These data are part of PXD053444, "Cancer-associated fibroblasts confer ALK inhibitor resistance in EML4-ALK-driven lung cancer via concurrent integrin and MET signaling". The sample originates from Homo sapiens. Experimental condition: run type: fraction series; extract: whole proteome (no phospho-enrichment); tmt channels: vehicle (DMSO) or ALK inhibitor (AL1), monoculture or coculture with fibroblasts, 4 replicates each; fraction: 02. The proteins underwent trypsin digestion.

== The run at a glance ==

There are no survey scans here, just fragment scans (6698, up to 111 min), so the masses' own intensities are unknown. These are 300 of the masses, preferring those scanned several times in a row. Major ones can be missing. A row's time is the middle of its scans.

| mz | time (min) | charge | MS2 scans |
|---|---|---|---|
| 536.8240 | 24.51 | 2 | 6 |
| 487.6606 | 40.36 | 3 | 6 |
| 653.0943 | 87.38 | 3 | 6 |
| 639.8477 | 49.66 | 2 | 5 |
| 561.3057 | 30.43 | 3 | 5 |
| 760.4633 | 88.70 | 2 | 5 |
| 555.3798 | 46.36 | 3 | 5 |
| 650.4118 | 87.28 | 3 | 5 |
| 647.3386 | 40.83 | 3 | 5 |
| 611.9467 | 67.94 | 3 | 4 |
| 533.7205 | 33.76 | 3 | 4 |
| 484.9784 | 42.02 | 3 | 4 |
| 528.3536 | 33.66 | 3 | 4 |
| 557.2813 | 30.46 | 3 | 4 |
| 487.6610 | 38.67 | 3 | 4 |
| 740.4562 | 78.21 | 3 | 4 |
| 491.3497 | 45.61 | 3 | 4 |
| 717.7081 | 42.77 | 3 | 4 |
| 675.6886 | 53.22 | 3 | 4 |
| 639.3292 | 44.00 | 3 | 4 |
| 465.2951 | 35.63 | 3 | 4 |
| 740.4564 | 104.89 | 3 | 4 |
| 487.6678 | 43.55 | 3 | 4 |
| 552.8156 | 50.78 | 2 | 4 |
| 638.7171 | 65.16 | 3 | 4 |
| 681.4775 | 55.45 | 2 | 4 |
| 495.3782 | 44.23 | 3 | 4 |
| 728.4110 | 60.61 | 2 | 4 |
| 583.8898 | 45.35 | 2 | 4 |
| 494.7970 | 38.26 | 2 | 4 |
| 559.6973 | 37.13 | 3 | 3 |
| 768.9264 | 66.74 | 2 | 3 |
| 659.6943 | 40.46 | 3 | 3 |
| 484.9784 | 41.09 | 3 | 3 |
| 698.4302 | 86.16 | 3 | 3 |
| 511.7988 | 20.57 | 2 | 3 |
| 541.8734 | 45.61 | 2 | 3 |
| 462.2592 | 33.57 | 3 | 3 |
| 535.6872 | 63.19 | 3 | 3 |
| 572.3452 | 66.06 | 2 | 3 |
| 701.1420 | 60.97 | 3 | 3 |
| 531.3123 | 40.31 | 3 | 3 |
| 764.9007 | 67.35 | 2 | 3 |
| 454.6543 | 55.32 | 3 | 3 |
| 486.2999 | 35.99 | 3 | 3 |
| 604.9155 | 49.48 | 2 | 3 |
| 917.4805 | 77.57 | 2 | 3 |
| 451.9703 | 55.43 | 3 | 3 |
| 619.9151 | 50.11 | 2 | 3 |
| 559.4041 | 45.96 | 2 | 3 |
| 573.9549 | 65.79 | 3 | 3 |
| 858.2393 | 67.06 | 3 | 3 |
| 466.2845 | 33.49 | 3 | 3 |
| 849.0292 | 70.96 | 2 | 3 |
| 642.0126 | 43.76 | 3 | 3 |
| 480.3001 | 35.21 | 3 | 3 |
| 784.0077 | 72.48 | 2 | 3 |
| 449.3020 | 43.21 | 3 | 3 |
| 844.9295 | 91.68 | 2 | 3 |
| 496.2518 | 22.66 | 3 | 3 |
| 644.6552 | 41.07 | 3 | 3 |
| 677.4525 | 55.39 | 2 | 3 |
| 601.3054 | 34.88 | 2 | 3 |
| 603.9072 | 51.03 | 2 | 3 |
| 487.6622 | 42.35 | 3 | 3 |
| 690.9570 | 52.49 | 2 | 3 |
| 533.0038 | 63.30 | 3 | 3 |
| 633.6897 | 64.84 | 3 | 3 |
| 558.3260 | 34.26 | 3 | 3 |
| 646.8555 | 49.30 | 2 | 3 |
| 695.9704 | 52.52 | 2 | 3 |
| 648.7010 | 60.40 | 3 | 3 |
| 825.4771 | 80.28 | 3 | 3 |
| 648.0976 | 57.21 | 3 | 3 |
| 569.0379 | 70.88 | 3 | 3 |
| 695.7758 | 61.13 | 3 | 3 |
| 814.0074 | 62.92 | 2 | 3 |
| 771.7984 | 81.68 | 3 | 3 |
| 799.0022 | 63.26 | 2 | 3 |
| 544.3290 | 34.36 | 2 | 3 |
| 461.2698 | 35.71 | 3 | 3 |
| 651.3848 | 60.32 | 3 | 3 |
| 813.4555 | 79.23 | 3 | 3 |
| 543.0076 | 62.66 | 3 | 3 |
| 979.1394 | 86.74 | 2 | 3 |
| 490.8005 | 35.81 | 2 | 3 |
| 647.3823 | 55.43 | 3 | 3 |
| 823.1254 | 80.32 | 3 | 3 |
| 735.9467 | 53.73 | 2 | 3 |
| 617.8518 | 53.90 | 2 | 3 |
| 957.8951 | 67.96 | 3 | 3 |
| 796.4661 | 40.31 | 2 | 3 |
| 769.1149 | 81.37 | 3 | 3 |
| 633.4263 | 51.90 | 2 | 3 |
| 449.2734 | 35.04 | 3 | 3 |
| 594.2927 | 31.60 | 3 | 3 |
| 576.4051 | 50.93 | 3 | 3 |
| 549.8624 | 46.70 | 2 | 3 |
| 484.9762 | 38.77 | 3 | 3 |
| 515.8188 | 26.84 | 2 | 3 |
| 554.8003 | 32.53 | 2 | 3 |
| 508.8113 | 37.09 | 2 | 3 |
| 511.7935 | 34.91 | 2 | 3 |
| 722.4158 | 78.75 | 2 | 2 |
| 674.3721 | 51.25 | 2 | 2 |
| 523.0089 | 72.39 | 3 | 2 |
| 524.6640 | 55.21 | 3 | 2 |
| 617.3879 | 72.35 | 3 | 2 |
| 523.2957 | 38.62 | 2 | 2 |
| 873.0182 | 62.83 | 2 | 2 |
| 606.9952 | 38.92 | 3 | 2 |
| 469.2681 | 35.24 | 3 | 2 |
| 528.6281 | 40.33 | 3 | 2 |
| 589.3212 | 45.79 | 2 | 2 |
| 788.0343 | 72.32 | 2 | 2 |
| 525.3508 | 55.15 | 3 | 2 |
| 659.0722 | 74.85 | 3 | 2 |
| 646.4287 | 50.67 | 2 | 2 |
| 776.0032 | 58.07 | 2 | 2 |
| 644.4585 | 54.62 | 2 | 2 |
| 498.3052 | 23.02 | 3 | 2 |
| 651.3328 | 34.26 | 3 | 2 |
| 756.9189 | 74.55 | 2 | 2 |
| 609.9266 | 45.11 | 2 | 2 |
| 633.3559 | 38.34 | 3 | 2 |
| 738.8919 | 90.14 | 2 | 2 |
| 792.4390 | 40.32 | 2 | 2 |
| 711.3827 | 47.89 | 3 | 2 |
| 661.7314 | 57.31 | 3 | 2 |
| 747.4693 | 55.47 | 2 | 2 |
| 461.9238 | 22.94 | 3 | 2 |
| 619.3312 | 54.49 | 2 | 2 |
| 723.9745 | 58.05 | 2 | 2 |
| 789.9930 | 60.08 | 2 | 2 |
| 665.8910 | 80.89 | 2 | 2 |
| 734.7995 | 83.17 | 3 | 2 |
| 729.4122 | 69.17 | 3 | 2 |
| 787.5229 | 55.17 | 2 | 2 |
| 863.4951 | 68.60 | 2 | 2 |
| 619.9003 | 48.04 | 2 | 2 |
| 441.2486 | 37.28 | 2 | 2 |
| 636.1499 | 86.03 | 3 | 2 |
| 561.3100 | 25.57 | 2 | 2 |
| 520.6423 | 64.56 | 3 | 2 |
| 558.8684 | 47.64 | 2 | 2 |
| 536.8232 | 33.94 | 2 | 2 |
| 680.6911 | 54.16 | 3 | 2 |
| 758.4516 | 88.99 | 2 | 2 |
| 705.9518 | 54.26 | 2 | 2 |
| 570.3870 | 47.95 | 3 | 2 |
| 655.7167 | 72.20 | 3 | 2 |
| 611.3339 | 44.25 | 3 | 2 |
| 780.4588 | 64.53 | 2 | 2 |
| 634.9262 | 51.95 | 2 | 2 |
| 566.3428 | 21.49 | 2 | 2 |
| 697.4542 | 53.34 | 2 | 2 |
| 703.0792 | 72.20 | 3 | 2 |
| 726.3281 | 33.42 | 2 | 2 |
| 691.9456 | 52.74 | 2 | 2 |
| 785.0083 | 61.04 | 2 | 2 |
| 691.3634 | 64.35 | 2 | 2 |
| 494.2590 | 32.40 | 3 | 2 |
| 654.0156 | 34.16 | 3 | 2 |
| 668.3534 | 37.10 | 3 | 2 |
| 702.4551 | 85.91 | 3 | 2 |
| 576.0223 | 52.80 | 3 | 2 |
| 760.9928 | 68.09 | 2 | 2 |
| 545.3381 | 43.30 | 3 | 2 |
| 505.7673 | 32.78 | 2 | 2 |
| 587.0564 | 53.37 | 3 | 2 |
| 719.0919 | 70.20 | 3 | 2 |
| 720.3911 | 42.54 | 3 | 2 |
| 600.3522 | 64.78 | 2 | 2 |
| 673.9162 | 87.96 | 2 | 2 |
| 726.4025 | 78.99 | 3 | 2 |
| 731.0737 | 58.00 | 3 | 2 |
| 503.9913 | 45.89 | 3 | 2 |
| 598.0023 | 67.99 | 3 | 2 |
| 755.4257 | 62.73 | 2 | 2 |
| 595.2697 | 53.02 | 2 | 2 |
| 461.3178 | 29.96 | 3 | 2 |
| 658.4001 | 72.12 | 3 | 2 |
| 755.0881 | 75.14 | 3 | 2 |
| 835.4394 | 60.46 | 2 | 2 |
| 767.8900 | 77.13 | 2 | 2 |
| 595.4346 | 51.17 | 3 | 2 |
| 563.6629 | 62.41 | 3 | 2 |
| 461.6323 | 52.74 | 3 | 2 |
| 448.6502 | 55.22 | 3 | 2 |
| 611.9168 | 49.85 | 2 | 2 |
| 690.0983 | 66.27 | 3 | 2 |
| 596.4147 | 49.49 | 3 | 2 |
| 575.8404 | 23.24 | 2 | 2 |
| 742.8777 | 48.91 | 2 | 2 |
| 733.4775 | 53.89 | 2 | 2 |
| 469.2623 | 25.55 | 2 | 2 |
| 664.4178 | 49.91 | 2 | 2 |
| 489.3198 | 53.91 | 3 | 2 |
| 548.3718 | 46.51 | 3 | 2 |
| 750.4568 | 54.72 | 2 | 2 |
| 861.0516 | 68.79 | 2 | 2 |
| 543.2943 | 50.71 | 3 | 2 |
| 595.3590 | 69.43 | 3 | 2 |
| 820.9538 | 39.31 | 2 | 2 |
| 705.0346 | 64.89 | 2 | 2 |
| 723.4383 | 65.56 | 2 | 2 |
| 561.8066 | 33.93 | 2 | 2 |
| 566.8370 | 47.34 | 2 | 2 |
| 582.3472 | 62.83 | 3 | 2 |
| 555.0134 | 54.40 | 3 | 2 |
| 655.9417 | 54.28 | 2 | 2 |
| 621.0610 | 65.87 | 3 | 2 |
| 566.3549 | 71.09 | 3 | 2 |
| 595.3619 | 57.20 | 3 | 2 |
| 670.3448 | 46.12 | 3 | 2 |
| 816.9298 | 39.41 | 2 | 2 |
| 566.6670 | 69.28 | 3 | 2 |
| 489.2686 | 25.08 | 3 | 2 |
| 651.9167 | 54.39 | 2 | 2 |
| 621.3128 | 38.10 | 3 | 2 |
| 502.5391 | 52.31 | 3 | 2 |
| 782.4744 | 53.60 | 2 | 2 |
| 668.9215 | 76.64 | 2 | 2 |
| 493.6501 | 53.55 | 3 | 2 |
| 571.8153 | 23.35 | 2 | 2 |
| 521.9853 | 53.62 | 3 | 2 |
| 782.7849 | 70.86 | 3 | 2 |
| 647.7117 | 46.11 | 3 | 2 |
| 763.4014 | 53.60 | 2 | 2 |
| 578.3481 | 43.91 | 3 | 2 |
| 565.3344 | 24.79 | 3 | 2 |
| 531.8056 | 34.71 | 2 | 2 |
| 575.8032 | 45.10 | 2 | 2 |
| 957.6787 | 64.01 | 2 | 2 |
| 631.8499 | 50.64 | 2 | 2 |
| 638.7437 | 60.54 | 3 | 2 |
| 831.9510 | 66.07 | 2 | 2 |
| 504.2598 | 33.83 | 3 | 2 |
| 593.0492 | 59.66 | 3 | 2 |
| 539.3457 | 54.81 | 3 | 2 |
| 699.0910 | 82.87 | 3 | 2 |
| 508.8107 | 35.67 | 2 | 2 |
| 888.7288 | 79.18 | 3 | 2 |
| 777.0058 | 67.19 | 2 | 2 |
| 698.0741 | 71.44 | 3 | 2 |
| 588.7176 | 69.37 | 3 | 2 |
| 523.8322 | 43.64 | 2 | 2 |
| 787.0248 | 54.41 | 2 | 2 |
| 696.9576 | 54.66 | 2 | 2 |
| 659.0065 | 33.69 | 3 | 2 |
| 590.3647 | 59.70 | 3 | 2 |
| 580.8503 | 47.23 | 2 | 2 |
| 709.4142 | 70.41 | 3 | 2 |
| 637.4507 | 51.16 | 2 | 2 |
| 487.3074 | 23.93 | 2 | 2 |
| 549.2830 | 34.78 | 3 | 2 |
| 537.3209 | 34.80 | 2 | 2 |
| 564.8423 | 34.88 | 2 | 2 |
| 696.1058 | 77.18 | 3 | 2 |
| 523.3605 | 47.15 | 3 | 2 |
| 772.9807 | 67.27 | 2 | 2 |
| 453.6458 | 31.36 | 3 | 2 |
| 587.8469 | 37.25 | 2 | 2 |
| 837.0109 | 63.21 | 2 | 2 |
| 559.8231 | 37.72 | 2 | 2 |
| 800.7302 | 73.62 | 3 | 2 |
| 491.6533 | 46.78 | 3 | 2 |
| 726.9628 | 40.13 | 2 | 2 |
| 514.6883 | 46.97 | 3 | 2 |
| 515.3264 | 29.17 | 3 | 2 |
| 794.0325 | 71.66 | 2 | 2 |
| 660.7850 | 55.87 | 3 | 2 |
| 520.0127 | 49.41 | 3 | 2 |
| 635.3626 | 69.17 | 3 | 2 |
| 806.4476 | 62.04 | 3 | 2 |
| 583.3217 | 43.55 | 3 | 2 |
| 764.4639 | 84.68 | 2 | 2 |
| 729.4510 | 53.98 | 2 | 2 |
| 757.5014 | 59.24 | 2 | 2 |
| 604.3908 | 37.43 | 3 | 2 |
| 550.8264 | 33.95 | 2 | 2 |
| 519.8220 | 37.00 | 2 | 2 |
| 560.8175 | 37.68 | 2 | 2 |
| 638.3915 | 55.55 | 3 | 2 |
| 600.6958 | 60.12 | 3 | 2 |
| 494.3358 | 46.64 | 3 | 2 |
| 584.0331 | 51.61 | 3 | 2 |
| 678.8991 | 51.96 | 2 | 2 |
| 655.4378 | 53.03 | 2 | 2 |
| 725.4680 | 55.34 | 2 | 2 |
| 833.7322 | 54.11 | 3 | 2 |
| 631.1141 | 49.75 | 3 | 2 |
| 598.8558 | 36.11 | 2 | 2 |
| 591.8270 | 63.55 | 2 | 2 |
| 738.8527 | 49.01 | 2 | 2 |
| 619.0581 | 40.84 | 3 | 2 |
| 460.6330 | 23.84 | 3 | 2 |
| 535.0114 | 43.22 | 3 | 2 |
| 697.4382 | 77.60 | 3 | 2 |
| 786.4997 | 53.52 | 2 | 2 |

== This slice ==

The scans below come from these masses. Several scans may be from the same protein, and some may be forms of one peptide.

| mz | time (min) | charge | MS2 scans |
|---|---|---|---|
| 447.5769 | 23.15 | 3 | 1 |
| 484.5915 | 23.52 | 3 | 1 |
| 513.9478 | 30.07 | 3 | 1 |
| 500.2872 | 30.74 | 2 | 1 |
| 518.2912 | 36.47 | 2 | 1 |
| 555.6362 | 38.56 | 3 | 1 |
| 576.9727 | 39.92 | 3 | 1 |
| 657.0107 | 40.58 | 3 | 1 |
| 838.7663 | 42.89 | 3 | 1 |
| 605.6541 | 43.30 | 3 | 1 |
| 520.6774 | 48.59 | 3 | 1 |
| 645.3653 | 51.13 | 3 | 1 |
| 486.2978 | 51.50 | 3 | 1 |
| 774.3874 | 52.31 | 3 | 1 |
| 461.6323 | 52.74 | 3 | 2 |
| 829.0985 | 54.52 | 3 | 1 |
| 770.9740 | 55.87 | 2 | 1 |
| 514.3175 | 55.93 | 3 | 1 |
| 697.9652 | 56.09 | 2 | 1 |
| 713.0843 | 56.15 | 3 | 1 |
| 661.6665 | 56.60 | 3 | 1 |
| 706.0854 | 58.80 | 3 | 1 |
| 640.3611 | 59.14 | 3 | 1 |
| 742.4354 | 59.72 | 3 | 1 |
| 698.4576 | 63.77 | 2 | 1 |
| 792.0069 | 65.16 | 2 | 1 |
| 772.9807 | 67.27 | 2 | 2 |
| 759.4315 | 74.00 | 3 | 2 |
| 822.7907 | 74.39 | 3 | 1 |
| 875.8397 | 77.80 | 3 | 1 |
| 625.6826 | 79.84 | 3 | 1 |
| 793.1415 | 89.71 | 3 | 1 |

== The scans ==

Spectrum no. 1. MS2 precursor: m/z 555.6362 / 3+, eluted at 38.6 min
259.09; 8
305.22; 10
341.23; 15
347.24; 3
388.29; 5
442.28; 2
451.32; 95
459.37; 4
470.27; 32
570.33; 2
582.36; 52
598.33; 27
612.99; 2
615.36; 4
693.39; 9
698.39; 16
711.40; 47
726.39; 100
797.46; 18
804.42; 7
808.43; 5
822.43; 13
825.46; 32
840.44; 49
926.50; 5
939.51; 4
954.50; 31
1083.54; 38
Annotated peaks:
m/z 451.32: y1 +K[TMTpro]
m/z 582.36: y2 +M
m/z 711.40: y3 +E
m/z 840.44: y4 +E
m/z 939.51: y5 +V
m/z 341.23: b3 +RAL
m/z 470.27: b4 +E
m/z 598.33: b5 +Q
m/z 726.39: b6 +Q
m/z 825.46: b7 +V
m/z 954.50: b8 +E
m/z 1083.54: b9 +E
m/z 693.39: y3-H2O
m/z 822.43: y4-H2O
m/z 808.43: b7-NH3
m/z 442.28: a4
m/z 570.33: a5
m/z 698.39: a6
m/z 797.46: a7
m/z 926.50: a8
m/z 259.09: int(EE)
m/z 305.22: cleaved tag
Candidate sequences:
- RALEQQVEEMK[TMTpro]	high
Protein: Myosin-9 (MYH9, P35579)

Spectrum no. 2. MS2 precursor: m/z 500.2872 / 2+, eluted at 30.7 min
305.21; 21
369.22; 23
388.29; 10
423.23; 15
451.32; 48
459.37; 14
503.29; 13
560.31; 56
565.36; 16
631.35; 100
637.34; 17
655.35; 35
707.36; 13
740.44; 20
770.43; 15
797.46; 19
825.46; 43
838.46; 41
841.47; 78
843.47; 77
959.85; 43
Annotated peaks:
m/z 503.29: y5
m/z 560.31: y6 +G
m/z 631.35: y7 +A
m/z 369.22: b3 +[Acetyl]-GLR
m/z 655.35: b7
m/z 825.46: b9 +LG
m/z 770.43: y8-NH3
m/z 423.23: b4-NH3
m/z 637.34: b7-H2O
m/z 797.46: a9
Candidate sequences:
- [Acetyl]-GLRAGGTLGR	high
Protein: Sulfiredoxin-1 (SRXN1, Q9BYN0)

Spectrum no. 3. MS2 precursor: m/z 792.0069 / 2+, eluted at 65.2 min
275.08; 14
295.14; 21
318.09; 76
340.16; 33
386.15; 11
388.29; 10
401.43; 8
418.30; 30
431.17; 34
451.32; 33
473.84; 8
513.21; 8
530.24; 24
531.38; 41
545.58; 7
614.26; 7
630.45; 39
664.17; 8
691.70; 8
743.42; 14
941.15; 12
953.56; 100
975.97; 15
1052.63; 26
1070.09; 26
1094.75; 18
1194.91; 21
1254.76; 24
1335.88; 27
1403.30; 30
Annotated peaks:
m/z 451.32: y1 +K[TMTpro]
m/z 743.42: y3 +YE
m/z 953.56: y5 +PI
m/z 1052.63: y6 +V
m/z 418.30: b1 +[TMTpro]-L
m/z 531.38: b2 +I
m/z 630.45: b3 +V
Candidate sequences:
- [TMTpro]-LIVPIYEK[TMTpro]	fairly high
Protein: Dedicator of cytokinesis protein 11 (DOCK11, Q5JSL3)

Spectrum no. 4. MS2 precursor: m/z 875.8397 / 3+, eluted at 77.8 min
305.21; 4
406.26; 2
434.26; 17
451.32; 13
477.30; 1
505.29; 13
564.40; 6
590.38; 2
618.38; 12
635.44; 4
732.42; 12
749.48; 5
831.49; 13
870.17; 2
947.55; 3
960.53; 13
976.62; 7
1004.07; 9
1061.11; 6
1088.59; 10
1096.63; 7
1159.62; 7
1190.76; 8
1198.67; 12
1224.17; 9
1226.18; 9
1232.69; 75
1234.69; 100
Annotated peaks:
m/z 451.32: y1 +K[TMTpro]
m/z 564.40: y2 +L
m/z 635.44: y3 +A
m/z 749.48: y4 +N
m/z 976.62: y6 +AR
m/z 1190.76: y8 +TI
m/z 1004.07: y15^2
m/z 434.26: b1 +[TMTpro]-E
m/z 505.29: b2 +A
m/z 618.38: b3 +I
m/z 732.42: b4 +N
m/z 831.49: b5 +V
m/z 960.53: b6 +E
m/z 1088.59: b7 +Q
m/z 1159.62: b8 +A
m/z 406.26: a1
m/z 477.30: a2
m/z 590.38: a3
m/z 305.21: cleaved tag
Candidate sequences:
- [TMTpro]-EAINVEQAFQTIARNALK[TMTpro] selected as M+1	high
Protein: Ras-related protein Rab-7a (RAB7A, P51149)

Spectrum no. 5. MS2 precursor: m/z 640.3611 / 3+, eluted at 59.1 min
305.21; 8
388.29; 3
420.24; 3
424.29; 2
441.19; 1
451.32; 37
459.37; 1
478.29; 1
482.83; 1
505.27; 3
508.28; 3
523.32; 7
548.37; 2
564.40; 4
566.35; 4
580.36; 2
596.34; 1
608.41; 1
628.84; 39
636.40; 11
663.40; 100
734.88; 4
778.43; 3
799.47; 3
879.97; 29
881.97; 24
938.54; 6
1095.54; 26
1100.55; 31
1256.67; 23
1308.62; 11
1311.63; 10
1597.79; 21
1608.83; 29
Annotated peaks:
m/z 451.32: y1 +K[TMTpro]
m/z 566.35: y2 +D
m/z 663.40: y3 +P
m/z 778.43: y4 +D
m/z 523.32: b2 +[TMTpro]-FA
m/z 636.40: b3 +I
m/z 799.47: b4 +Y
m/z 478.29: b5^2 +R
m/z 1256.67: b7 +WD
m/z 628.84: b7^2
m/z 734.88: b9^2 +PD
m/z 938.54: b5-NH3
m/z 424.29: a1
m/z 608.41: a3
m/z 305.21: cleaved tag
Candidate sequences:
- [TMTpro]-FAIYRWDPDK[TMTpro]	high
Protein: Succinate dehydrogenase [ubiquinone] iron-sulfur subunit, mitochondrial (SDHB, P21912)

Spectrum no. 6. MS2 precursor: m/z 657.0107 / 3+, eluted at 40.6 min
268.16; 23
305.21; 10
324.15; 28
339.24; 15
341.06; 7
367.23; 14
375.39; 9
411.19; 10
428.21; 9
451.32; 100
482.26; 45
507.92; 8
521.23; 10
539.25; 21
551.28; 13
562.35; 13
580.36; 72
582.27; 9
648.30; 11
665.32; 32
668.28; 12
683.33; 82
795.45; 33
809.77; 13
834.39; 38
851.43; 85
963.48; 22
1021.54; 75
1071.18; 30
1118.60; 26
Annotated peaks:
m/z 451.32: y1 +K[TMTpro]
m/z 580.36: y2 +E
m/z 795.45: y4 +SQ
m/z 1021.54: y6 +PE
m/z 1118.60: y7 +P
m/z 268.16: b3 +PGL
m/z 367.23: b4 +V
m/z 482.26: b5 +D
m/z 683.33: b7 +SN
m/z 851.43: b9 +PA
m/z 562.35: y2-H2O
m/z 551.28: b6-H2O
m/z 665.32: b7-H2O
m/z 834.39: b9-NH3
m/z 339.24: a4
m/z 324.15: int(PPE)
m/z 411.19: int(PPES)
m/z 668.28: int(PPESQE)
m/z 305.21: cleaved tag
Candidate sequences:
- PGLVDSNPAPPESQEK[TMTpro]	high
Protein: Cytochrome c oxidase copper chaperone (COX17, Q14061)

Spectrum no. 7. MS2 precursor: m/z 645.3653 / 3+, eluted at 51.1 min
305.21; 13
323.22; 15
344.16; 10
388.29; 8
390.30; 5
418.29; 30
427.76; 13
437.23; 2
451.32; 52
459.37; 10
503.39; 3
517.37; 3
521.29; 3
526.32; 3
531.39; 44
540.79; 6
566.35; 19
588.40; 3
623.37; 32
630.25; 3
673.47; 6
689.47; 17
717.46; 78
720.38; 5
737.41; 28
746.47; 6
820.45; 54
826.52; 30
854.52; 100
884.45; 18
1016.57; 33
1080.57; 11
Annotated peaks:
m/z 451.32: y1 +K[TMTpro]
m/z 566.35: y2 +D
m/z 623.37: y3 +G
m/z 737.41: y4 +N
m/z 884.45: y5 +M[Oxidation]
m/z 1080.57: y7 +PV
m/z 540.79: y7^2
m/z 418.29: b1 +[TMTpro]-L
m/z 717.46: b3 +LW
m/z 854.52: b4 +H
m/z 427.76: b4^2
m/z 720.38: y4-NH3
m/z 820.45: y5-CH4SO
m/z 1016.57: y7-CH4SO
m/z 390.30: a1
m/z 503.39: a2
m/z 689.47: a3
m/z 826.52: a4
m/z 344.16: int(PVM[Oxidation])
m/z 437.23: int(LWH)
m/z 630.25: int(PVM[Oxidation]NGD)
m/z 305.21: cleaved tag
Candidate sequences:
- [TMTpro]-LLWHPVM[Oxidation]NGDK[TMTpro]	high
Protein: Myoferlin (MYOF, Q9NZM1)

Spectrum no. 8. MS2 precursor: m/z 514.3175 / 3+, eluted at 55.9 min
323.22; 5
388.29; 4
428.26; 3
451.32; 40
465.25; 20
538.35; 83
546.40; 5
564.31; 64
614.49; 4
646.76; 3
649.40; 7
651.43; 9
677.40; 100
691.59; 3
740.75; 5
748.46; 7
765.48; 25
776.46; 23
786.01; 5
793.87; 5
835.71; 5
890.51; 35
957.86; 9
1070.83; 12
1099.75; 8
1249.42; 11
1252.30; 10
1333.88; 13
Annotated peaks:
m/z 451.32: y1 +K[TMTpro]
m/z 538.35: y2 +S
m/z 651.43: y3 +L
m/z 765.48: y4 +N
m/z 465.25: b1 +[TMTpro]-C[Carbamidomethyl]
m/z 564.31: b2 +V
m/z 677.40: b3 +L
m/z 776.46: b4 +V
m/z 890.51: b5 +N
m/z 748.46: y4-NH3
m/z 649.40: a3
Candidate sequences:
- [TMTpro]-C[Carbamidomethyl]VLVNLSK[TMTpro]	high
Protein: NudC domain-containing protein 3 (NUDCD3, Q8IVD9)

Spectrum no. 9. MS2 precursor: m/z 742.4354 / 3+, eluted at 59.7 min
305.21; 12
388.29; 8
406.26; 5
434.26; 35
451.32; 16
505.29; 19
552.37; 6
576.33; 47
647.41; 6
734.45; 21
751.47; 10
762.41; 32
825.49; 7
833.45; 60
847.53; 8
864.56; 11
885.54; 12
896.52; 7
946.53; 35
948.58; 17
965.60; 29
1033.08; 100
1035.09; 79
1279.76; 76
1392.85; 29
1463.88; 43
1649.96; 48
Annotated peaks:
m/z 451.32: y1 +K[TMTpro]
m/z 751.47: y4 +SGR
m/z 864.56: y5 +I
m/z 965.60: y6 +T
m/z 1279.76: y9 +SNL
m/z 1392.85: y10 +I
m/z 1463.88: y11 +A
m/z 1649.96: y12 +W
m/z 825.49: y12^2
m/z 896.52: y14^2 +AA
m/z 434.26: b1 +[TMTpro]-E
m/z 505.29: b2 +A
m/z 576.33: b3 +A
m/z 762.41: b4 +W
m/z 833.45: b5 +A
m/z 946.53: b6 +I
m/z 647.41: y3-NH3
m/z 734.45: y4-NH3
m/z 847.53: y5-NH3
m/z 948.58: y6-NH3
m/z 406.26: a1
m/z 305.21: cleaved tag
Candidate sequences:
- [TMTpro]-EAAWAISNLTISGRK[TMTpro]	high
Protein: Importin subunit alpha-4 (KPNA3, O00505) (or a close relative)

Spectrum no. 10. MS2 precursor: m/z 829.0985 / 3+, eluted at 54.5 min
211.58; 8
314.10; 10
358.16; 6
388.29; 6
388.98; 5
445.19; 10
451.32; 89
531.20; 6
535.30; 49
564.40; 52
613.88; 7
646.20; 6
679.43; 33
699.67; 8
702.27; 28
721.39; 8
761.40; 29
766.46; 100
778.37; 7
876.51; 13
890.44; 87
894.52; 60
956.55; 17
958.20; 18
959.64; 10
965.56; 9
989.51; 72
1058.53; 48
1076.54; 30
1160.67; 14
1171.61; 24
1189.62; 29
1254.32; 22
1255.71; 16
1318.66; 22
Annotated peaks:
m/z 451.32: y1 +K[TMTpro]
m/z 564.40: y2 +L
m/z 679.43: y3 +D
m/z 766.46: y4 +S
m/z 894.52: y5 +Q
m/z 965.56: y6 +A
m/z 535.30: b2 +[TMTpro]-TE
m/z 761.40: b4 +PE
m/z 890.44: b5 +E
m/z 989.51: b6 +V
m/z 1076.54: b7 +S
m/z 1189.62: b8 +I
m/z 1318.66: b9 +E
m/z 876.51: y5-H2O
m/z 1058.53: b7-H2O
m/z 1171.61: b8-H2O
m/z 358.16: int(EEV)
m/z 445.19: int(EEVS)
Candidate sequences:
- [TMTpro]-TEPEEVSIEDSAQSDLK[TMTpro]	high
Protein: Gamma-interferon-inducible protein 16 (IFI16, Q16666)

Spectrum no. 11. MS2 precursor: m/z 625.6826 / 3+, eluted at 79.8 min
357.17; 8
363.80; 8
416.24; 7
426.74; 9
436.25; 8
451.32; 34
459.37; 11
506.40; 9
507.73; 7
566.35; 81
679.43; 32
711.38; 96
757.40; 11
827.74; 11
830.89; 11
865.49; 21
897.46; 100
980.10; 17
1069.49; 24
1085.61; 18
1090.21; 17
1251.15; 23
Annotated peaks:
m/z 451.32: y1 +K[TMTpro]
m/z 566.35: y2 +D
m/z 679.43: y3 +L
m/z 865.49: y5 +GE
m/z 436.25: b1 +[TMTpro]-M
m/z 711.38: b4 +FGA
m/z 897.46: b5 +W
Candidate sequences:
- [TMTpro]-MFGAWLGELDK[TMTpro]	high
Protein: Ras-associated and pleckstrin homology domains-containing protein 1 (RAPH1, Q70E73)

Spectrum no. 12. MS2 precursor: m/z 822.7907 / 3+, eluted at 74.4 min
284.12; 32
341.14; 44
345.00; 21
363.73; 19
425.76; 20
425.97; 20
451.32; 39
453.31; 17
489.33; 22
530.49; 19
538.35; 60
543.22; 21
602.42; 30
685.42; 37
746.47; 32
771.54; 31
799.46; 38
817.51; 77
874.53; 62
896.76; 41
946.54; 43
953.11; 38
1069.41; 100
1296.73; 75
Annotated peaks:
m/z 451.32: y1 +K[TMTpro]
m/z 538.35: y2 +S
m/z 685.42: y3 +F
m/z 799.46: y4 +N
m/z 946.54: y5 +F
m/z 489.33: b2 +[TMTpro]-AL
m/z 602.42: b3 +L
m/z 746.47: b5 +SG
m/z 817.51: b6 +A
m/z 874.53: b7 +G
m/z 284.12: int(PAD)
m/z 341.14: int(GPAD)
Candidate sequences:
- [TMTpro]-ALLSGAGPADVYTFNFSK[TMTpro]	high
Protein: DNA repair protein XRCC4 (XRCC4, Q13426)

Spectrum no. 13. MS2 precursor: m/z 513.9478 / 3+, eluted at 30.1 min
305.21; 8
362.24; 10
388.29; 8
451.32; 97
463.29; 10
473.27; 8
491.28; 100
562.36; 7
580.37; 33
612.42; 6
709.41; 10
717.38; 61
Annotated peaks:
m/z 451.32: y1 +K[TMTpro]
m/z 580.37: y2 +E
m/z 709.41: y3 +E
m/z 362.24: b1 +[TMTpro]-G
m/z 491.28: b2 +E
m/z 717.38: b4 +PE
m/z 562.36: y2-H2O
m/z 473.27: b2-H2O
m/z 463.29: a2
m/z 305.21: cleaved tag
Candidate sequences:
- [TMTpro]-GEPENEEK[TMTpro]	fairly high
Protein: Heterochromatin protein 1-binding protein 3 (HP1BP3, Q5SSJ5)

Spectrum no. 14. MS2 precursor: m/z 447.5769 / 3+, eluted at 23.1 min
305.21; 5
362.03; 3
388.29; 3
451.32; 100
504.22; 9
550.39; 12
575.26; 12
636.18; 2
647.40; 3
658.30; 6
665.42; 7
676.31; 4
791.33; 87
Annotated peaks:
m/z 451.32: y1 +K[TMTpro]
m/z 550.39: y2 +V
m/z 665.42: y3 +D
m/z 504.22: b4
m/z 575.26: b5 +A
m/z 676.31: b6 +T
m/z 791.33: b7 +D
m/z 647.40: y3-H2O
m/z 658.30: b6-H2O
m/z 305.21: cleaved tag
Candidate sequences:
- MRSEATDVK[TMTpro]	high
Protein: Myoferlin (MYOF, Q9NZM1)

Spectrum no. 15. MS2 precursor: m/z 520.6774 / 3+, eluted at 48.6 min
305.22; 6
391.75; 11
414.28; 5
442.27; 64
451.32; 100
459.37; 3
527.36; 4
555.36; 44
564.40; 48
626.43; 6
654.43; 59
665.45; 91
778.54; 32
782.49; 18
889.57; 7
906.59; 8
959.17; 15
Annotated peaks:
m/z 451.32: y1 +K[TMTpro]
m/z 564.40: y2 +I
m/z 665.45: y3 +T
m/z 778.54: y4 +I
m/z 906.59: y5 +Q
m/z 442.27: b1 +[TMTpro]-H
m/z 555.36: b2 +L
m/z 654.43: b3 +V
m/z 782.49: b4 +Q
m/z 391.75: b4^2
m/z 889.57: y5-NH3
m/z 414.28: a1
m/z 527.36: a2
m/z 626.43: a3
m/z 305.22: cleaved tag
Candidate sequences:
- [TMTpro]-HLVQITIK[TMTpro]	high
Protein: Translation initiation factor IF-3, mitochondrial (MTIF3, Q9H2K0)

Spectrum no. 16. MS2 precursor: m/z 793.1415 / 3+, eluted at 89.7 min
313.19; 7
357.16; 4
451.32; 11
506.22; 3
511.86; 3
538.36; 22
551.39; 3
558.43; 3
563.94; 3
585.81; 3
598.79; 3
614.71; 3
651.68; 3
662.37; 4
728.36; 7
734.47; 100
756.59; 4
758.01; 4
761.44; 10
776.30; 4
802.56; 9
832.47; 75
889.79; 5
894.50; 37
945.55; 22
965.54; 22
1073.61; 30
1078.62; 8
Annotated peaks:
m/z 451.32: y1 +K[TMTpro]
m/z 734.47: y4 +PVS
m/z 894.50: y5 +C[Carbamidomethyl]
m/z 965.54: y6 +A
m/z 1078.62: y7 +L
m/z 662.37: b3 +[TMTpro]-LED
m/z 761.44: b4 +V
m/z 832.47: b5 +A
m/z 945.55: b6 +L
m/z 1073.61: b7 +Q
m/z 313.19: int(ALQ)
m/z 357.16: int(C[Carbamidomethyl]PV)
Candidate sequences:
- [TMTpro]-LEDVALQILLAC[Carbamidomethyl]PVSK[TMTpro]	high
Protein: Leucine-rich PPR motif-containing protein, mitochondrial (LRPPRC, P42704)

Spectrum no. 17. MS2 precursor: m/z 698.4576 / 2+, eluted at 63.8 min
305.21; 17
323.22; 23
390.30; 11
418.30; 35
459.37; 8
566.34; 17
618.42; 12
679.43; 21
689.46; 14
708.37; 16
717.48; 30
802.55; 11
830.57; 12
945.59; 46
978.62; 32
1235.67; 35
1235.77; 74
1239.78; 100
Annotated peaks:
m/z 566.34: y2 +DK[TMTpro]
m/z 679.43: y3 +L
m/z 978.62: y6 +SLV
m/z 418.30: b1 +[TMTpro]-L
m/z 618.42: b3 +SL
m/z 717.48: b4 +V
m/z 830.57: b5 +L
m/z 945.59: b6 +D
m/z 390.30: a1
m/z 689.46: parent-H2O^2
m/z 305.21: cleaved tag
Candidate sequences:
- [TMTpro]-LSLVLDK[TMTpro]	high
Protein: Protein AHNAK2 (AHNAK2, Q8IVF2)

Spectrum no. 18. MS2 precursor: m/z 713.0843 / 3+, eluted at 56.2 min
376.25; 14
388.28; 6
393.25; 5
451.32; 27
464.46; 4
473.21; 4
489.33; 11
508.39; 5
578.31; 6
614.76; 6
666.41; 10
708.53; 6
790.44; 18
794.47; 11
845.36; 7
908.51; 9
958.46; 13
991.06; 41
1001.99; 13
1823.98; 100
Annotated peaks:
m/z 451.32: y1 +K[TMTpro]
m/z 666.41: y3 +SQ
m/z 794.47: y5 +GA
m/z 908.51: y6 +N
m/z 376.25: b1 +[TMTpro]-A
m/z 489.33: b2 +L
m/z 790.44: b4 +WD
Candidate sequences:
- [TMTpro]-ALWDRGLLNGASQK[TMTpro]	high
Protein: Splicing factor 3B subunit 3 (SF3B3, Q15393)

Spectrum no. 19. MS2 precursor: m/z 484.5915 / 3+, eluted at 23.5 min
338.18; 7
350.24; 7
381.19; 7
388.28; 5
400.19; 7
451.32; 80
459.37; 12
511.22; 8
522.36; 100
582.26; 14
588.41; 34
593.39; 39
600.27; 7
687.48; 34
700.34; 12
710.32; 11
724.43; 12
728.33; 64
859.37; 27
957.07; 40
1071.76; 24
Annotated peaks:
m/z 451.32: y1 +K[TMTpro]
m/z 522.36: y2 +A
m/z 593.39: y3 +A
m/z 724.43: y4 +M
m/z 400.19: b3 +ENR
m/z 600.27: b5 +EA
m/z 728.33: b6 +Q
m/z 859.37: b7 +M
m/z 511.22: b4-H2O
m/z 582.26: b5-H2O
m/z 710.32: b6-H2O
m/z 700.34: a6
Candidate sequences:
- ENREAQMAAK[TMTpro]	high
Protein: Stathmin (STMN1, P16949)

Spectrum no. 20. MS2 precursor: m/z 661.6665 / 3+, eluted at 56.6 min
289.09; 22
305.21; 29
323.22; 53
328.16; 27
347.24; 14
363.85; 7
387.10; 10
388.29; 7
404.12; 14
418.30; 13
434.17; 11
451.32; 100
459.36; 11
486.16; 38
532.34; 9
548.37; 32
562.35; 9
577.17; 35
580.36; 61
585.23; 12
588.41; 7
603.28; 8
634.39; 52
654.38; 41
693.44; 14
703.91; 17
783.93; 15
Annotated peaks:
m/z 451.32: y1 +K[TMTpro]
m/z 580.36: y2 +E
m/z 693.44: y3 +L
m/z 654.38: y8^2
m/z 703.91: y9^2 +V
m/z 783.93: y10^2 +C[Carbamidomethyl]
m/z 289.09: b2 +[Acetyl]-MD
m/z 577.17: b4 +QC[Carbamidomethyl]
m/z 562.35: y2-H2O
m/z 404.12: int(DQC[Carbamidomethyl])
m/z 305.21: cleaved tag
Candidate sequences:
- [Acetyl]-MDQC[Carbamidomethyl]VTVERELEK[TMTpro]	high
Protein: E3 ubiquitin-protein transferase RMND5A (RMND5A, Q9H871)

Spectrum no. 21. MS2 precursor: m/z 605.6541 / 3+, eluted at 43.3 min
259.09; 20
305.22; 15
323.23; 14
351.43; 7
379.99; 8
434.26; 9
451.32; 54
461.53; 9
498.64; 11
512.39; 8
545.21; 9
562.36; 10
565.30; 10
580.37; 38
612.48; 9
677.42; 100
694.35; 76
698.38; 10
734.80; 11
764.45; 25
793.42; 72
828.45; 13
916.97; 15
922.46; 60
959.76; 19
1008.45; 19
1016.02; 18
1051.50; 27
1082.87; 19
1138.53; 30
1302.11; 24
Annotated peaks:
m/z 451.32: y1 +K[TMTpro]
m/z 580.37: y2 +E
m/z 677.42: y3 +P
m/z 764.45: y4 +S
m/z 434.26: b1 +[TMTpro]-E
m/z 565.30: b2 +M
m/z 694.35: b3 +E
m/z 793.42: b4 +V
m/z 922.46: b5 +E
m/z 1051.50: b6 +E
m/z 1138.53: b7 +S
m/z 562.36: y2-H2O
m/z 259.09: int(EE)
m/z 305.22: cleaved tag
Candidate sequences:
- [TMTpro]-EMEVEESPEK[TMTpro]	fairly high
Protein: Formin-binding protein 4 (FNBP4, Q8N3X1)

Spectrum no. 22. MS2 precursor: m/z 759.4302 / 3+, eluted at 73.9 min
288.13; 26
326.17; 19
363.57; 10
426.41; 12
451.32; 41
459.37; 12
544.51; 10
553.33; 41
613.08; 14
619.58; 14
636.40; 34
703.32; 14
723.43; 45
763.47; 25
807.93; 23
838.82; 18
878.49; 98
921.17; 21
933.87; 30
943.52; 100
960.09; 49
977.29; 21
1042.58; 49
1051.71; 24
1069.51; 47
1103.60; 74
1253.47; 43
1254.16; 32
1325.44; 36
Annotated peaks:
m/z 451.32: y1 +K[TMTpro]
m/z 636.40: y3 +GQ
m/z 723.43: y4 +S
m/z 943.52: y6 +GY
m/z 1042.58: y7 +V
m/z 553.33: b2 +[TMTpro]-TF
m/z 763.47: b4 +PL
m/z 878.49: b5 +D
m/z 1103.60: b8-H2O
m/z 326.17: int(PLD)
Candidate sequences:
- [TMTpro]-TFPLDVGSIVGYSGQK[TMTpro]	high
Protein: Prolyl endopeptidase (PREP, P48147)

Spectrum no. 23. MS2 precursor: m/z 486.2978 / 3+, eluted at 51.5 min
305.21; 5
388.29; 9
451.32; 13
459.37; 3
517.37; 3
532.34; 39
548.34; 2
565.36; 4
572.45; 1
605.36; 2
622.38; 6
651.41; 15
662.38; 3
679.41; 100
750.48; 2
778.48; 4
Annotated peaks:
m/z 451.32: y1 +K[TMTpro]
m/z 565.36: y2 +N
m/z 622.38: y3 +G
m/z 532.34: b2 +[TMTpro]-IN
m/z 679.41: b3 +F
m/z 778.48: b4 +V
m/z 548.34: y2-NH3
m/z 605.36: y3-NH3
m/z 662.38: b3-NH3
m/z 651.41: a3
m/z 750.48: a4
m/z 305.21: cleaved tag
Candidate sequences:
- [TMTpro]-INFVGGNK[TMTpro]	high
Protein: Zinc finger RNA-binding protein (ZFR, Q96KR1)

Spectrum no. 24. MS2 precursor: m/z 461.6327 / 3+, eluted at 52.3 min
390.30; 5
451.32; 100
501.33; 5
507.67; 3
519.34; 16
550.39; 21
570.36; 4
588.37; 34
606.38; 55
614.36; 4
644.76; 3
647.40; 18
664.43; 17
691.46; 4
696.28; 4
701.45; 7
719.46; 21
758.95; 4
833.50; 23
Annotated peaks:
m/z 451.32: y1 +K[TMTpro]
m/z 550.39: y2 +V
m/z 664.43: y3 +N
m/z 519.34: b2 +[TMTpro]-LT
m/z 606.38: b3 +S
m/z 719.46: b4 +L
m/z 833.50: b5 +N
m/z 647.40: y3-NH3
m/z 501.33: b2-H2O
m/z 588.37: b3-H2O
m/z 701.45: b4-H2O
m/z 390.30: a1
m/z 691.46: a4
Candidate sequences:
- [TMTpro]-LTSLNVK[TMTpro]	high
Protein: Polypyrimidine tract-binding protein 1 (PTBP1, P26599) (or a close relative)

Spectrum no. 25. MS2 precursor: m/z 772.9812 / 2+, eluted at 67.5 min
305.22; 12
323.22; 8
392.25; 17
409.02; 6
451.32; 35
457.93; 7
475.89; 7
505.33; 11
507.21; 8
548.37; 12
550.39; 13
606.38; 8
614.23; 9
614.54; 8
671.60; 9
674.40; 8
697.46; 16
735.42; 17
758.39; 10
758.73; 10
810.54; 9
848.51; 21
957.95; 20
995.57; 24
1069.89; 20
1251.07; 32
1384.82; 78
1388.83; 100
Annotated peaks:
m/z 451.32: y1 +K[TMTpro]
m/z 550.39: y2 +V
m/z 697.46: y3 +F
m/z 810.54: y4 +L
m/z 392.25: b1 +[TMTpro]-S
m/z 505.33: b2 +L
m/z 606.38: b3 +T
m/z 735.42: b4 +E
m/z 848.51: b5 +L
m/z 995.57: b6 +F
m/z 305.22: cleaved tag
Candidate sequences:
- [TMTpro]-SLTELFVK[TMTpro]	high
Protein: CCA tRNA nucleotidyltransferase 1, mitochondrial (TRNT1, Q96Q11)

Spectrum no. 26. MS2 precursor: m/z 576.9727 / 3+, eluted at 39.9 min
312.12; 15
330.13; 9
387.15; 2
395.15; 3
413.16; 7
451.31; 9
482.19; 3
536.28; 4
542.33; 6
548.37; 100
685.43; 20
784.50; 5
Annotated peaks:
m/z 451.31: y1 +K[TMTpro]
m/z 548.37: y2 +P
m/z 685.43: y3 +H
m/z 784.50: y4 +V
m/z 542.33: y7^2 +GEL
m/z 330.13: b3 +[Acetyl]-ATD
m/z 312.12: b3-H2O
m/z 413.16: b4-H2O
Candidate sequences:
- [Acetyl]-ATDTSQGELVHPK[TMTpro]	high
Protein: Heterochromatin protein 1-binding protein 3 (HP1BP3, Q5SSJ5)

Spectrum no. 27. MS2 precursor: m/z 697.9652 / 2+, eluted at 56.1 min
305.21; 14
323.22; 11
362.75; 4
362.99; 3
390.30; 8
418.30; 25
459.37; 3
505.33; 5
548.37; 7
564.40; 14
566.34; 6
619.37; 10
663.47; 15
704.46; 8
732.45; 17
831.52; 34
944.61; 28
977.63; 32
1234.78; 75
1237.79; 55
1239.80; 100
Annotated peaks:
m/z 564.40: y2 +IK[TMTpro]
m/z 663.47: y3 +V
m/z 977.63: y6 +SNI
m/z 418.30: b1 +[TMTpro]-I
m/z 505.33: b2 +S
m/z 619.37: b3 +N
m/z 732.45: b4 +I
m/z 831.52: b5 +V
m/z 944.61: b6 +I
m/z 390.30: a1
m/z 704.46: a4
m/z 305.21: cleaved tag
Candidate sequences:
- [TMTpro]-ISNIVIK[TMTpro]	fairly high
- [TMTpro]-LSNIVLK[TMTpro]	very low
Protein: GPI-anchor transamidase component PIGS (PIGS, Q96S52) (or a close relative)

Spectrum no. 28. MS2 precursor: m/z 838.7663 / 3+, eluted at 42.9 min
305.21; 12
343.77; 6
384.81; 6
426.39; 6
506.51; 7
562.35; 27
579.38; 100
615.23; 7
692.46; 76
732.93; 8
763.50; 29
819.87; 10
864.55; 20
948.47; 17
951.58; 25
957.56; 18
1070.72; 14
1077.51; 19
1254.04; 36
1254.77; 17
Annotated peaks:
m/z 579.38: y2 +QK[TMTpro]
m/z 692.46: y3 +L
m/z 763.50: y4 +A
m/z 864.55: y5 +T
m/z 951.58: y6 +S
m/z 948.47: b6
m/z 1077.51: b7 +E
m/z 562.35: y2-NH3
m/z 305.21: cleaved tag
Candidate sequences:
- [TMTpro]-RGEGEDEVEEESTALQK[TMTpro]	fairly high
Protein: Remodeling and spacing factor 1 (RSF1, Q96T23)

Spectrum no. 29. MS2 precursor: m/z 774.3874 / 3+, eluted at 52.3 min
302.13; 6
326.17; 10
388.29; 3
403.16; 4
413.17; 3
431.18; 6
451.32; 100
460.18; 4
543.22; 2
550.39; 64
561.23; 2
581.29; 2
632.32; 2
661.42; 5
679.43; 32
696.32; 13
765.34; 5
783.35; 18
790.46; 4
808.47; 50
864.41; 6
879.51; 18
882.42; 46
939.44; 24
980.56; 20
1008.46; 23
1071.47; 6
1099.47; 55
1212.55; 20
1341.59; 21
Annotated peaks:
m/z 451.32: y1 +K[TMTpro]
m/z 550.39: y2 +V
m/z 679.43: y3 +E
m/z 808.47: y4 +E
m/z 879.51: y5 +A
m/z 980.56: y6 +T
m/z 581.29: b2 +[TMTpro]-M[Oxidation]E
m/z 696.32: b3 +D
m/z 783.35: b4 +S
m/z 882.42: b5 +V
m/z 939.44: b6 +G
m/z 1099.47: b7 +C[Carbamidomethyl]
m/z 1212.55: b8 +L
m/z 1341.59: b9 +E
m/z 661.42: y3-H2O
m/z 790.46: y4-H2O
m/z 632.32: b3-CH4SO
m/z 765.34: b4-H2O
m/z 864.41: b5-H2O
m/z 1071.47: a7
m/z 302.13: int(DSV)
m/z 403.16: int(C[Carbamidomethyl]LE)
m/z 431.18: int(EDSV)
m/z 460.18: int(GC[Carbamidomethyl]LE)
Candidate sequences:
- [TMTpro]-M[Oxidation]EDSVGC[Carbamidomethyl]LETAEEVK[TMTpro]	high
Protein: Myosin-9 (MYH9, P35579)

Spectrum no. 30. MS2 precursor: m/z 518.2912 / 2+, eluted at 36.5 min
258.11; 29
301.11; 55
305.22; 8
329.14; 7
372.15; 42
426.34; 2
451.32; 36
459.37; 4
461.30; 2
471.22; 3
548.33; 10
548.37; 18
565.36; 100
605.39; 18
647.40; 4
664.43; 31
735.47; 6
Annotated peaks:
m/z 451.32: y1 +K[TMTpro]
m/z 565.36: y2 +N
m/z 664.43: y3 +V
m/z 735.47: y4 +A
m/z 301.11: b3 +ADN
m/z 372.15: b4 +A
m/z 471.22: b5 +V
m/z 548.33: y2-NH3
m/z 647.40: y3-NH3
m/z 305.22: cleaved tag
Candidate sequences:
- ADNAVNK[TMTpro]	fairly high
Protein: Phospholipid-transporting ATPase IB (ATP8A2, Q9NTI2) (or a close relative)

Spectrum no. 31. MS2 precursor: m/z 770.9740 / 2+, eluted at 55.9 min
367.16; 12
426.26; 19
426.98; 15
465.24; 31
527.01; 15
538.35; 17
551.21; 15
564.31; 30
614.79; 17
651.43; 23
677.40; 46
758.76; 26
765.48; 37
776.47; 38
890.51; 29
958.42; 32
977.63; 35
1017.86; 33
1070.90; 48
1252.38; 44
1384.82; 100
The same neutral mass as scan 8, at another charge and at about the same time. The peaks in common include scan 8's b1, b2, b3, b4, b5, y2, y3 and y4.
Annotated peaks:
m/z 538.35: y2 +SK[TMTpro]
m/z 651.43: y3 +L
m/z 765.48: y4 +N
m/z 977.63: y6 +LV
m/z 465.24: b1 +[TMTpro]-C[Carbamidomethyl]
m/z 564.31: b2 +V
m/z 677.40: b3 +L
m/z 776.47: b4 +V
m/z 890.51: b5 +N
Candidate sequences:
- [TMTpro]-C[Carbamidomethyl]VLVNLSK[TMTpro]	high
Protein: NudC domain-containing protein 3 (NUDCD3, Q8IVD9)

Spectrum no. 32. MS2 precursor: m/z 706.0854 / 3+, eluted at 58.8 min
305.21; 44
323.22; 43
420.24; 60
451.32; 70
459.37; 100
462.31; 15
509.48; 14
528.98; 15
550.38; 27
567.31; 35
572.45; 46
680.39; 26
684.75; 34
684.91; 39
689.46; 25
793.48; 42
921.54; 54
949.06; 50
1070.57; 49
Annotated peaks:
m/z 451.32: y1 +K[TMTpro]
m/z 550.38: y2 +V
m/z 420.24: b1 +[TMTpro]-D
m/z 567.31: b2 +F
m/z 680.39: b3 +L
m/z 793.48: b4 +L
m/z 921.54: b5 +Q
m/z 689.46: y3-NH3
m/z 684.75: parent-CH4SO^3
m/z 305.21: cleaved tag
Candidate sequences:
- [TMTpro]-DFLLQQTM[Oxidation]LRVK[TMTpro]	fairly high
Protein: Lactoylglutathione lyase (GLO1, Q04760)

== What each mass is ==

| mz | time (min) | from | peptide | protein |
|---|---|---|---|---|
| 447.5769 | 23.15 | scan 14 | MRSEATDVK[TMTpro] | MYOF |
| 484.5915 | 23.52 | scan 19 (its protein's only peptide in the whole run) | ENREAQMAAK[TMTpro] | STMN1 (rests on one peptide) |
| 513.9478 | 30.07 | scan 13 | [TMTpro]-GEPENEEK[TMTpro] | HP1BP3 |
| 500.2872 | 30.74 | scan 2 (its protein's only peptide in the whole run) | [Acetyl]-GLRAGGTLGR | SRXN1 (rests on one peptide) |
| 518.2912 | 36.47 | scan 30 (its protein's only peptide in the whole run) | ADNAVNK[TMTpro] | ATP8A2 (or a close relative) (rests on one peptide) |
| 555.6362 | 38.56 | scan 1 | RALEQQVEEMK[TMTpro] | MYH9 |
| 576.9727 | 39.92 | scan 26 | [Acetyl]-ATDTSQGELVHPK[TMTpro] | HP1BP3 |
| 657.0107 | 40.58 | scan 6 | PGLVDSNPAPPESQEK[TMTpro] | COX17 |
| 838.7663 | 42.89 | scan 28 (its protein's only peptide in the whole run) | [TMTpro]-RGEGEDEVEEESTALQK[TMTpro] | RSF1 (rests on one peptide) |
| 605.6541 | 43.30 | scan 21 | [TMTpro]-EMEVEESPEK[TMTpro] | FNBP4 |
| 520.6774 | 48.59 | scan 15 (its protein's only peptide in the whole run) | [TMTpro]-HLVQITIK[TMTpro] | MTIF3 (rests on one peptide) |
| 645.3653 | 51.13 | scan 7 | [TMTpro]-LLWHPVM[Oxidation]NGDK[TMTpro] | MYOF |
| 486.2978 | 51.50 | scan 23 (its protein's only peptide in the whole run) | [TMTpro]-INFVGGNK[TMTpro] | ZFR (rests on one peptide) |
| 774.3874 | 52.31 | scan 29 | [TMTpro]-M[Oxidation]EDSVGC[Carbamidomethyl]LETAEEVK[TMTpro] | MYH9 |
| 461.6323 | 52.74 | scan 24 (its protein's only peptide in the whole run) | [TMTpro]-LTSLNVK[TMTpro] | PTBP1 (or a close relative) (rests on one peptide) |
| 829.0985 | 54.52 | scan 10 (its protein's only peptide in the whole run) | [TMTpro]-TEPEEVSIEDSAQSDLK[TMTpro] | IFI16 (rests on one peptide) |
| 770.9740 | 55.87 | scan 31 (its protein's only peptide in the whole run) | [TMTpro]-C[Carbamidomethyl]VLVNLSK[TMTpro] | NUDCD3 (rests on one peptide) |
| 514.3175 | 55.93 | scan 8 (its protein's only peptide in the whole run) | [TMTpro]-C[Carbamidomethyl]VLVNLSK[TMTpro] | NUDCD3 (rests on one peptide) |
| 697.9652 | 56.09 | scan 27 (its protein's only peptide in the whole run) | [TMTpro]-ISNIVIK[TMTpro] | PIGS (or a close relative) (rests on one peptide) |
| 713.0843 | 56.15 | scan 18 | [TMTpro]-ALWDRGLLNGASQK[TMTpro] | SF3B3 |
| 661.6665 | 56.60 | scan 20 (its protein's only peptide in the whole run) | [Acetyl]-MDQC[Carbamidomethyl]VTVERELEK[TMTpro] | RMND5A (rests on one peptide) |
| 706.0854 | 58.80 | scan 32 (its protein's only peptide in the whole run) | [TMTpro]-DFLLQQTM[Oxidation]LRVK[TMTpro] | GLO1 (rests on one peptide) |
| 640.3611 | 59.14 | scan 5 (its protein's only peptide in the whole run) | [TMTpro]-FAIYRWDPDK[TMTpro] | SDHB (rests on one peptide) |
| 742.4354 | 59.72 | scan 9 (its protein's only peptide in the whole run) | [TMTpro]-EAAWAISNLTISGRK[TMTpro] | KPNA3 (or a close relative) (rests on one peptide) |
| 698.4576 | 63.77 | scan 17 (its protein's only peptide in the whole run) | [TMTpro]-LSLVLDK[TMTpro] | AHNAK2 (rests on one peptide) |
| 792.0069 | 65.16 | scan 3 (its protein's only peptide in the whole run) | [TMTpro]-LIVPIYEK[TMTpro] | DOCK11 (rests on one peptide) |
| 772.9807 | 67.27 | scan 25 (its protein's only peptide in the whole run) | [TMTpro]-SLTELFVK[TMTpro] | TRNT1 (rests on one peptide) |
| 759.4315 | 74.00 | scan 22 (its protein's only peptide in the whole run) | [TMTpro]-TFPLDVGSIVGYSGQK[TMTpro] | PREP (rests on one peptide) |
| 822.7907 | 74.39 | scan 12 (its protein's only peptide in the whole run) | [TMTpro]-ALLSGAGPADVYTFNFSK[TMTpro] | XRCC4 (rests on one peptide) |
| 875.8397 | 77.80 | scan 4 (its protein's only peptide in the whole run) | [TMTpro]-EAINVEQAFQTIARNALK[TMTpro] selected as M+1 | RAB7A (rests on one peptide) |
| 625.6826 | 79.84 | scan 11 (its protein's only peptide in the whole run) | [TMTpro]-MFGAWLGELDK[TMTpro] | RAPH1 (rests on one peptide) |
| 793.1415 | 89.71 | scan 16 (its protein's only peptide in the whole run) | [TMTpro]-LEDVALQILLAC[Carbamidomethyl]PVSK[TMTpro] | LRPPRC (rests on one peptide) |

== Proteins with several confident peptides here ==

- Scans 1 and 29: 2 peptides of Myosin-9 (MYH9, P35579). These scans cover residues 1373-1387 and 1528-1538 of its 1960 residues.
- Scans 7 and 14: 2 peptides of Myoferlin (MYOF, Q9NZM1). These scans cover residues 740-748 and 1248-1258 of its 2061 residues.
- Scans 13 and 26: 2 peptides of Heterochromatin protein 1-binding protein 3 (HP1BP3, Q5SSJ5). These scans cover residues 2-14 and 98-105 of its 553 residues.